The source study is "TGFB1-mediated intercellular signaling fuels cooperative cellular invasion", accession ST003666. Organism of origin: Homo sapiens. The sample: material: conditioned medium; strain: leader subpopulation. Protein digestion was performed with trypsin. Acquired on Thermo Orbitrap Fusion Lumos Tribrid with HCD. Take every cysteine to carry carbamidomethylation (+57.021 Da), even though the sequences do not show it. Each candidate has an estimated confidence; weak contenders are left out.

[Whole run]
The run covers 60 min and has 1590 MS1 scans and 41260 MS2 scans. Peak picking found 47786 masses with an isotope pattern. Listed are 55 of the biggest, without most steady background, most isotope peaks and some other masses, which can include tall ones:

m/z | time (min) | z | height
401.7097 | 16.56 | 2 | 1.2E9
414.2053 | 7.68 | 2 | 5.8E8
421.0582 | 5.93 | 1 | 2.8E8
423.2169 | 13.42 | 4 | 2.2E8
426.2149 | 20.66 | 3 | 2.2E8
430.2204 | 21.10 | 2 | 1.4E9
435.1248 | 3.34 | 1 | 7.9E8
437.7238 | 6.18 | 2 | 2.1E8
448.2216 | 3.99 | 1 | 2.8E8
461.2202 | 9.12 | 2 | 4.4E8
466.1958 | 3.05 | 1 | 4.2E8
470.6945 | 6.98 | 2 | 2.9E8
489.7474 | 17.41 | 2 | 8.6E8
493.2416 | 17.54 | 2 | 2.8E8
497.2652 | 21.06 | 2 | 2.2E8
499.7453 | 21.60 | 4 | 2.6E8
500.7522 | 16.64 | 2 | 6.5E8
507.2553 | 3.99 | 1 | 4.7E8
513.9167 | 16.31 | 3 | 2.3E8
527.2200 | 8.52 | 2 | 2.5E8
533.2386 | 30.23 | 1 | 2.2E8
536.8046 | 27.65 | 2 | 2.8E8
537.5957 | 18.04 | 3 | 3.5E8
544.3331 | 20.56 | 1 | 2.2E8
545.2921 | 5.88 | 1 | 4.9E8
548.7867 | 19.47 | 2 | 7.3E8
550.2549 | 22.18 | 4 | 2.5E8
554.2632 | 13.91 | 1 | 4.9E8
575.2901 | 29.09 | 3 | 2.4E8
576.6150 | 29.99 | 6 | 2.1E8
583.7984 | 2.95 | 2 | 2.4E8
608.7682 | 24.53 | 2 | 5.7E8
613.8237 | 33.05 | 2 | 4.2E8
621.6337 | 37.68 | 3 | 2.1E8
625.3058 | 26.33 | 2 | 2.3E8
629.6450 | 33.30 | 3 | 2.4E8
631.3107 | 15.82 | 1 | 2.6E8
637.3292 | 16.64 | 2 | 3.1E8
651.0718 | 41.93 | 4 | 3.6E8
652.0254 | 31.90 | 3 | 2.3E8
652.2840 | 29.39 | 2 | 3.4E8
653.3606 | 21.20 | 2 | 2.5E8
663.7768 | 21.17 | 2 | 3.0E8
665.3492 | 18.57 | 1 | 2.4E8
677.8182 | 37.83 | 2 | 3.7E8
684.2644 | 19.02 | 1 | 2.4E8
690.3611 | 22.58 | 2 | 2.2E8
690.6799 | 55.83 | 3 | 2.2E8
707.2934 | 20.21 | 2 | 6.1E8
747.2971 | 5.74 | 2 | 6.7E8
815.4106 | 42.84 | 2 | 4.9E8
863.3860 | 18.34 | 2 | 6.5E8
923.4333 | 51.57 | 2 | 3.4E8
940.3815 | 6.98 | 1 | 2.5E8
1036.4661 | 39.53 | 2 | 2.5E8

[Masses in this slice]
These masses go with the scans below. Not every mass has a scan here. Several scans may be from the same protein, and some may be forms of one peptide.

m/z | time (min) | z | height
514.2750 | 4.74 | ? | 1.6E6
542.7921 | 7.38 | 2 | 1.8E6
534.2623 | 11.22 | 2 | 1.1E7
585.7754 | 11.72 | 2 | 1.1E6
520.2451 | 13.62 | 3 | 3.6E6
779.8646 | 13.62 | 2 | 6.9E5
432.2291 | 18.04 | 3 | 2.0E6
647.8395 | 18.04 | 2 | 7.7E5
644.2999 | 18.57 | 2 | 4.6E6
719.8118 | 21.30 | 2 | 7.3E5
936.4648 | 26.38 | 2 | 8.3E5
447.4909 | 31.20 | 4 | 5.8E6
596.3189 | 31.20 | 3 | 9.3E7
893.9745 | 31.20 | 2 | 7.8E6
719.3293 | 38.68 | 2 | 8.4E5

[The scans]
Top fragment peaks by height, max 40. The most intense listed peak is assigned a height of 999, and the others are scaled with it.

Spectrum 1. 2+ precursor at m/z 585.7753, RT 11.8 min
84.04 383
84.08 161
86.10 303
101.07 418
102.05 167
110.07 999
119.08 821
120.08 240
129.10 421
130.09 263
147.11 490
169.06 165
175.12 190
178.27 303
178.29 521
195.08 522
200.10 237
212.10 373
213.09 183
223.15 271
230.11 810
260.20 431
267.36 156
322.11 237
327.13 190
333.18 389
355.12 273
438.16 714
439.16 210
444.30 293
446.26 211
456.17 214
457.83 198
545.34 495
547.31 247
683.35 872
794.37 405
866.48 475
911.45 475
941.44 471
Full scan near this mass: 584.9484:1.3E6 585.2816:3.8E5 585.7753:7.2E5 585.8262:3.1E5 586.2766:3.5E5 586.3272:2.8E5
Proposed sequence: TQFSCTLGEK
Estimated confidence: 99%
What each peak is: 84.04 (imm E-H2O) | 84.08 (imm K-NH3) | 86.10 (imm L/I) | 101.07 (imm Q) | 102.05 (imm E) | 120.08 (imm F) | 129.10 (y1-H2O) | 130.09 (y1-NH3) | 147.11 (y1) | 212.10 (b2-H2O) | 213.09 (b2-NH3) | 230.11 (b2) | 333.18 (y3) | 446.26 (y4) | 547.31 (y5) | 794.37 (y7) | 941.44 (y8)

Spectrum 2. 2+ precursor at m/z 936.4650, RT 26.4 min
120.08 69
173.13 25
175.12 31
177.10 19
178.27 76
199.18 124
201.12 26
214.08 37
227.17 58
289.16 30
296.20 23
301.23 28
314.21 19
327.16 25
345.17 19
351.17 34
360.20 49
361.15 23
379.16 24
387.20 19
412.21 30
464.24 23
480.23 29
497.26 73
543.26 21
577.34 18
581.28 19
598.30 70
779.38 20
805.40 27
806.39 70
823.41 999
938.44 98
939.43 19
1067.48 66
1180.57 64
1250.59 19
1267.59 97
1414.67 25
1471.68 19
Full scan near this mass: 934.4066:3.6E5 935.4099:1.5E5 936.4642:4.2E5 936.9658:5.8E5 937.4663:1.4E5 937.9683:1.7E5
Proposed sequence: LLSSGFSLEDPQTHANR
Estimated confidence: 99%
What each peak is: 120.08 (imm F) | 173.13 (int. LS-CO) | 175.12 (y1) | 199.18 (a2) | 201.12 (int. LS) | 227.17 (b2) | 289.16 (y2) | 296.20 (b3-H2O) | 314.21 (b3) | 327.16 (int. PQT) | 345.17 (int. LSSG) | 360.20 (y3) | 379.16 (int. SSGF) | 480.23 (y4-NH3) | 497.26 (y4) | 581.28 (y5-NH3) | 598.30 (y5) | 805.40 (y7-H2O) | 806.39 (y7-NH3) | 823.41 (y7) | 938.44 (y8) | 1067.48 (y9) | 1180.57 (y10) | 1267.59 (y11) | 1414.67 (y12) | 1471.68 (y13)

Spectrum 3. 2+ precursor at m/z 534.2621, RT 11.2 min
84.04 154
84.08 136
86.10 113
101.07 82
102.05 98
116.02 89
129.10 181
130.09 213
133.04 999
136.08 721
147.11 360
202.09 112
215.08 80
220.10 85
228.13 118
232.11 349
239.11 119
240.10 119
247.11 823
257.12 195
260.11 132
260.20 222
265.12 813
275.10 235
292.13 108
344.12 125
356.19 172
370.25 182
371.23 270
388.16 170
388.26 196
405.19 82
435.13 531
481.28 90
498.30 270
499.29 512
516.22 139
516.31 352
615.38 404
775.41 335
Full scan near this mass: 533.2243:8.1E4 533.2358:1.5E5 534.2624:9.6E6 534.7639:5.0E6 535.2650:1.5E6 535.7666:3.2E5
Proposed sequence: EYCVQQLK
Estimated confidence: 99%
What each peak is: 84.04 (imm E-H2O) | 84.08 (imm K-NH3) | 86.10 (imm L/I) | 101.07 (imm Q) | 102.05 (a1) | 129.10 (y1-H2O) | 130.09 (y1-NH3) | 133.04 (imm C(cam)) | 136.08 (imm Y) | 147.11 (y1) | 228.13 (int. VQ) | 232.11 (int. CV-CO) | 257.12 (int. QQ) | 260.11 (int. CV) | 260.20 (y2) | 265.12 (a2) | 275.10 (b2-H2O) | 356.19 (int. VQQ) | 370.25 (y3-H2O) | 371.23 (y3-NH3) | 388.16 (int. CVQ) | 388.26 (y3) | 435.13 (b3-H2O) | 498.30 (y4-H2O) | 499.29 (y4-NH3) | 516.22 (int. CVQQ) | 516.31 (y4) | 615.38 (y5) | 775.41 (y6)

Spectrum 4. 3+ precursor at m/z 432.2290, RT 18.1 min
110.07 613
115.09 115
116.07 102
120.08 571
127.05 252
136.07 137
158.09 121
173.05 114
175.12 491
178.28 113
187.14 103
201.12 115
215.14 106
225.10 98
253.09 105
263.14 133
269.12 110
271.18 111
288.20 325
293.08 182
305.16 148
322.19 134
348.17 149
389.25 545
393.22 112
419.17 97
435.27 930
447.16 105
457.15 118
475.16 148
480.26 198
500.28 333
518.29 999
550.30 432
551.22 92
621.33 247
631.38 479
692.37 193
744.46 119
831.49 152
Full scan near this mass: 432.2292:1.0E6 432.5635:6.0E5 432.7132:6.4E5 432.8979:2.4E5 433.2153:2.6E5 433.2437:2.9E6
Proposed sequence: NPDHSIIETLR
Estimated confidence: 99%
What each peak is: 110.07 (imm H) | 158.09 (y1-NH3) | 175.12 (y1) | 187.14 (int. TL-CO) | 201.12 (int. SI) | 215.14 (int. TL) | 225.10 (int. HS) | 253.09 (int. DH) | 271.18 (y2-NH3) | 288.20 (y2) | 389.25 (y3) | 447.16 (b4-NH3) | 500.28 (y4-H2O) | 518.29 (y4) | 551.22 (b5) | 631.38 (y5) | 744.46 (y6) | 831.49 (y7)

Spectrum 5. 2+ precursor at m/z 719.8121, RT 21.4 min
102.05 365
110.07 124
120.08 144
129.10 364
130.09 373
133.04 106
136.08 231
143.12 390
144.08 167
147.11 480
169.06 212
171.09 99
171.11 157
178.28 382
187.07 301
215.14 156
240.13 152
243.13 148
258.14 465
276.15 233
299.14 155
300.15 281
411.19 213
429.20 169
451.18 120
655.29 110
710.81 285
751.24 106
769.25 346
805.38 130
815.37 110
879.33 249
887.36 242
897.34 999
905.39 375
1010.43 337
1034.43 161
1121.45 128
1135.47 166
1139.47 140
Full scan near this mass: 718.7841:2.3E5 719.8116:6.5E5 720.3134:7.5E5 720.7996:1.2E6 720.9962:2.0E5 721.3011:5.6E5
Proposed sequence: EGLELPEDEEEK, carrying a sodium ion in place of a proton (+21.982 Da) at an undetermined site
Estimated confidence: 90%
What each peak is: 102.05 (a1) | 129.10 (y1-H2O) | 130.09 (y1-NH3) | 143.12 (int. GL-CO) | 147.11 (y1) | 169.06 (b2-H2O) | 171.11 (int. GL) | 187.07 (b2) | 215.14 (int. LE-CO) | 243.13 (int. LE) | 258.14 (y2-H2O) | 276.15 (y2) | 300.15 (b3) | 411.19 (b4-H2O) | 429.20 (b4) | 655.29 (y11 2+) | 710.81 (parent-H2O 2+) | 751.24 (int. PED[Cation:Na]EEE) | 879.33 (y7-H2O) | 897.34 (y7) | 905.39 (b8) | 1010.43 (y8) | 1034.43 (b9) | 1121.45 (y9-H2O) | 1139.47 (y9)

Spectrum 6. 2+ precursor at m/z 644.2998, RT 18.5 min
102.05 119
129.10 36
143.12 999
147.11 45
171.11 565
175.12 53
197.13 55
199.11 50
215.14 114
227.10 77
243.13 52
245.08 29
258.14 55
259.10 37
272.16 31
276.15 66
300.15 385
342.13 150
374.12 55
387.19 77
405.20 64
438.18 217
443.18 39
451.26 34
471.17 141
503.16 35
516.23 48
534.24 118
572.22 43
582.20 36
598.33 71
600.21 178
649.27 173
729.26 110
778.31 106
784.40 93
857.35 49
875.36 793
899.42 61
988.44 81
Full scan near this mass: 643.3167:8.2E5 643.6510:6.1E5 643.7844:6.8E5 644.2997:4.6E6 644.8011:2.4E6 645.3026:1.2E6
Against scan 5, this peptide measures about 151.02 Da lighter. Shared peaks include scan 5's y1 and y2. Moved by the same mass: scan 5's y9 to 988.44 (y8 here).
Proposed sequence: GLELPEDEEEK
Estimated confidence: 99%
What each peak is: 102.05 (imm E) | 129.10 (y1-H2O) | 143.12 (a2) | 147.11 (y1) | 171.11 (b2) | 199.11 (int. PE-CO) | 215.14 (int. LE-CO) | 227.10 (int. PE) | 243.13 (int. LE) | 245.08 (int. ED) | 258.14 (y2-H2O) | 272.16 (a3) | 276.15 (y2) | 300.15 (b3) | 342.13 (int. PED) | 374.12 (int. EDE) | 387.19 (y3-H2O) | 405.20 (y3) | 438.18 (y7 2+) | 471.17 (int. PEDE) | 503.16 (int. EDEE) | 516.23 (y4-H2O) | 534.24 (y4) | 600.21 (int. PEDEE) | 649.27 (y5) | 729.26 (int. PEDEEE) | 778.31 (y6) | 857.35 (y7-H2O) | 875.36 (y7) | 988.44 (y8)

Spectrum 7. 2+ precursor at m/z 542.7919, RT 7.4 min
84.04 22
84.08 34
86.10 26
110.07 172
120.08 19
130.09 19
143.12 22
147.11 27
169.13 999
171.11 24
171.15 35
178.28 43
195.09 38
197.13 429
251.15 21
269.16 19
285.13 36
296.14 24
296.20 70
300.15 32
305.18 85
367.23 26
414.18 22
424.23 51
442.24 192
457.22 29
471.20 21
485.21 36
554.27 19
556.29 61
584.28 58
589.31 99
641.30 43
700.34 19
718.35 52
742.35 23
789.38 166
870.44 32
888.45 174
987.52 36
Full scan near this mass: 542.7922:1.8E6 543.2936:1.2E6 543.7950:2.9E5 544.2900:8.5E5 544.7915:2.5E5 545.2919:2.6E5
Proposed sequence: PVVAEFHGTK
Estimated confidence: 99%
What each peak is: 84.04 (imm E-H2O) | 84.08 (imm K-NH3) | 110.07 (imm H) | 120.08 (imm F) | 130.09 (y1-NH3) | 143.12 (int. VA-CO) | 147.11 (y1) | 169.13 (a2) | 171.11 (int. VA) | 195.09 (int. HG) | 197.13 (b2) | 285.13 (int. FH) | 296.14 (int. HGT) | 296.20 (b3) | 300.15 (int. VAE) | 305.18 (y3) | 367.23 (b4) | 414.18 (int. EFH) | 424.23 (y4-H2O) | 442.24 (y4) | 471.20 (int. EFHG) | 485.21 (int. AEFH) | 589.31 (y5) | 700.34 (y6-H2O) | 718.35 (y6) | 789.38 (y7) | 870.44 (y8-H2O) | 888.45 (y8) | 987.52 (y9)

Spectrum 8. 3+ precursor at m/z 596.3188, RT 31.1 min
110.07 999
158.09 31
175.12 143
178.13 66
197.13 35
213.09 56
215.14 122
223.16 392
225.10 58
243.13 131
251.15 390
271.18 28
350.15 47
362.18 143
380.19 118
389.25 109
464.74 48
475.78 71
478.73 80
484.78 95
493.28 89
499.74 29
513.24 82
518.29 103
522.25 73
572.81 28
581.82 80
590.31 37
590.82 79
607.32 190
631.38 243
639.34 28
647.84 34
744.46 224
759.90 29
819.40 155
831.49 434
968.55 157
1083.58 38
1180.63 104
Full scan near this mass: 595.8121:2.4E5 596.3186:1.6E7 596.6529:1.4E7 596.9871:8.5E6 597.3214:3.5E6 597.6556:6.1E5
Compared with scan 4, the neutral mass is about 492.27 Da heavier. Shared peaks include that scan's y1, y3, y4, y5, y6 and y7.
Proposed sequence: HLEINPDHSIIETLR
Estimated confidence: 99%
What each peak is: 110.07 (imm H) | 158.09 (y1-NH3) | 175.12 (y1) | 197.13 (int. TL-H2O) | 213.09 (int. PD) | 215.14 (int. TL) | 223.16 (a2) | 225.10 (int. HS) | 243.13 (int. LE) | 251.15 (b2) | 271.18 (y2-NH3) | 350.15 (int. PDH) | 362.18 (b3-H2O) | 380.19 (b3) | 389.25 (y3) | 475.78 (y8-H2O 2+) | 478.73 (b8 2+) | 484.78 (y8 2+) | 493.28 (b4) | 513.24 (b9-H2O 2+) | 518.29 (y4) | 522.25 (b9 2+) | 581.82 (y10-H2O 2+) | 590.82 (y10 2+) | 607.32 (b5) | 631.38 (y5) | 647.84 (y11 2+) | 744.46 (y6) | 759.90 (y13-H2O 2+) | 819.40 (b7) | 831.49 (y7) | 968.55 (y8) | 1083.58 (y9) | 1180.63 (y10)

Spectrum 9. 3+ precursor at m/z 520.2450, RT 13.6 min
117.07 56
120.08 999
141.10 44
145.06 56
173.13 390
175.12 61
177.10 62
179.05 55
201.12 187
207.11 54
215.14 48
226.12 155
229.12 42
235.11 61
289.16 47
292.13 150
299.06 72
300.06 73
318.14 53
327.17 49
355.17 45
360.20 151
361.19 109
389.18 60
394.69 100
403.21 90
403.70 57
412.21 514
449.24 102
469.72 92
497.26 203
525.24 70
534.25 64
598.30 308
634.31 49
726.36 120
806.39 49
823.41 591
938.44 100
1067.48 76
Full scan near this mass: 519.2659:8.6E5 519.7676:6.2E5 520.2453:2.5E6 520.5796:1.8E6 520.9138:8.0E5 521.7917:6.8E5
Compared with scan 2, the neutral mass is about 313.20 Da lighter. Recurring here: that scan's y1, y2, y3, y4, y5, y7, y8 and y9.
Proposed sequence: SGFSLEDPQTHANR
Estimated confidence: 99%
What each peak is: 117.07 (a2) | 120.08 (imm F) | 145.06 (b2) | 173.13 (int. SL-CO) | 175.12 (y1) | 201.12 (int. SL) | 207.11 (int. FS-CO) | 226.12 (int. PQ) | 235.11 (int. FS) | 289.16 (y2) | 292.13 (b3) | 327.17 (int. PQT) | 355.17 (y6-NH3 2+) | 360.20 (y3) | 403.21 (y7-H2O 2+) | 403.70 (y7-NH3 2+) | 412.21 (y7 2+) | 469.72 (y8 2+) | 497.26 (y4) | 525.24 (y9-H2O 2+) | 534.25 (y9 2+) | 598.30 (y5) | 634.31 (y11 2+) | 726.36 (y6) | 806.39 (y7-NH3) | 823.41 (y7) | 938.44 (y8) | 1067.48 (y9)

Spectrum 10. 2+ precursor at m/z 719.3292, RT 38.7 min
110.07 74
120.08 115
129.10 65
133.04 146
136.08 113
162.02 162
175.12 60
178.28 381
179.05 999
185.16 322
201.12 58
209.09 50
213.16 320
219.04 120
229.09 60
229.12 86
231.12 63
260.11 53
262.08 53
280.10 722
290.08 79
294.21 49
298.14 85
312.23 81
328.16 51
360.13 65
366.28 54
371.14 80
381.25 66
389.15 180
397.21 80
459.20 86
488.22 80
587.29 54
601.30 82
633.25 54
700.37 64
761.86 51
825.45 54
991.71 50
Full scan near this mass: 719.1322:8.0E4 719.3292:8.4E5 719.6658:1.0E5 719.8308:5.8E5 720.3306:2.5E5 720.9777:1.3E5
Proposed sequence: LVVECVMNNVTC
Estimated confidence: 99%
What each peak is: 133.04 (imm C(cam)) | 179.05 (y1) | 185.16 (a2) | 201.12 (int. VT) | 213.16 (b2) | 229.09 (int. NN) | 229.12 (int. VE) | 231.12 (int. VM) | 260.11 (int. CV) | 262.08 (y2-H2O) | 280.10 (y2) | 290.08 (int. EC) | 312.23 (b3) | 328.16 (int. NNV) | 360.13 (int. MNN) | 371.14 (int. VEC-H2O) | 389.15 (int. VEC) | 459.20 (int. VMNN) | 488.22 (int. VVEC) | 601.30 (b5) | 700.37 (b6)

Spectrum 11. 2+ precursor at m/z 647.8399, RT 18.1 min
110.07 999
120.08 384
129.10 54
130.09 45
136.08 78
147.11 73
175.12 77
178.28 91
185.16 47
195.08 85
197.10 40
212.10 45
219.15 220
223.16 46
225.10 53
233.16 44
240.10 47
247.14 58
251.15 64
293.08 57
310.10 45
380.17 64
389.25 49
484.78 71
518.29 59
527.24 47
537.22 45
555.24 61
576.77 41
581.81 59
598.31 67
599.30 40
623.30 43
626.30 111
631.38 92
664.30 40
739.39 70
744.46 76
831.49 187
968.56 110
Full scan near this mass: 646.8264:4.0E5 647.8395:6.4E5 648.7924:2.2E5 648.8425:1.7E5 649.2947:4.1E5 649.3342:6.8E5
The same neutral mass as scan 4, in a different charge state and at about the same time. Recurring here: scan 4's y1, y3, y4, y5, y6 and y7.
Proposed sequence: NPDHSIIETLR
Estimated confidence: 99%
What each peak is: 110.07 (imm H) | 175.12 (y1) | 195.08 (b2-NH3) | 197.10 (int. HS-CO) | 212.10 (b2) | 225.10 (int. HS) | 310.10 (b3-NH3) | 389.25 (y3) | 484.78 (y8 2+) | 518.29 (y4) | 581.81 (y10-H2O 2+) | 631.38 (y5) | 664.30 (b6) | 744.46 (y6) | 831.49 (y7) | 968.56 (y8)

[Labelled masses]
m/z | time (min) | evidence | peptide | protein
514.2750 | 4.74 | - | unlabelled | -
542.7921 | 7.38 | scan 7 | PVVAEFHGTK | TF of Bos taurus, a contaminant
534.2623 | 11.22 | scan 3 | EYCVQQLK | HSP90AA1 (or a close relative)
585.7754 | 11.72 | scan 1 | TQFSCTLGEK | FABP5
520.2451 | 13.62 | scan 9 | SGFSLEDPQTHANR | HSP90AA1
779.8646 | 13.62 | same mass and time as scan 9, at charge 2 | SGFSLEDPQTHANR | HSP90AA1
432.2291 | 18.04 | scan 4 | NPDHSIIETLR | HSP90AA1
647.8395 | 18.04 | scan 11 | NPDHSIIETLR | HSP90AA1
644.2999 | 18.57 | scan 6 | GLELPEDEEEK | HSP90AA1 (or a close relative)
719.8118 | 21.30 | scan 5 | EGLELPEDEEEK and a sodium ion in place of a proton (+21.982 Da), position not fixed by the fragments | HSP90AA1 (or a close relative)
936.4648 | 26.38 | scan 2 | LLSSGFSLEDPQTHANR | HSP90AA1
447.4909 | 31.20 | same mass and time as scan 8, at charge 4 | HLEINPDHSIIETLR | HSP90AA1
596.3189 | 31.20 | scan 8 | HLEINPDHSIIETLR | HSP90AA1
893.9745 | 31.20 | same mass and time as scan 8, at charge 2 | HLEINPDHSIIETLR | HSP90AA1
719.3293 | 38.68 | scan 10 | LVVECVMNNVTC | FABP5

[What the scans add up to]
- Scans 1 and 10: 2 peptides of Fatty acid-binding protein 5 (FABP5, Q01469). These scans cover residues 63-72 and 116-127 of its 135 residues.
- Scans 2, 3, 4, 5, 6, 8, 9 and 11: 7 peptides of Heat shock protein HSP 90-alpha (HSP90AA1, P07900). These scans cover residues 527-534, 547-558, 633-647 and 671-687 of its 732 residues. 3 of the peptides could also come from a close relative.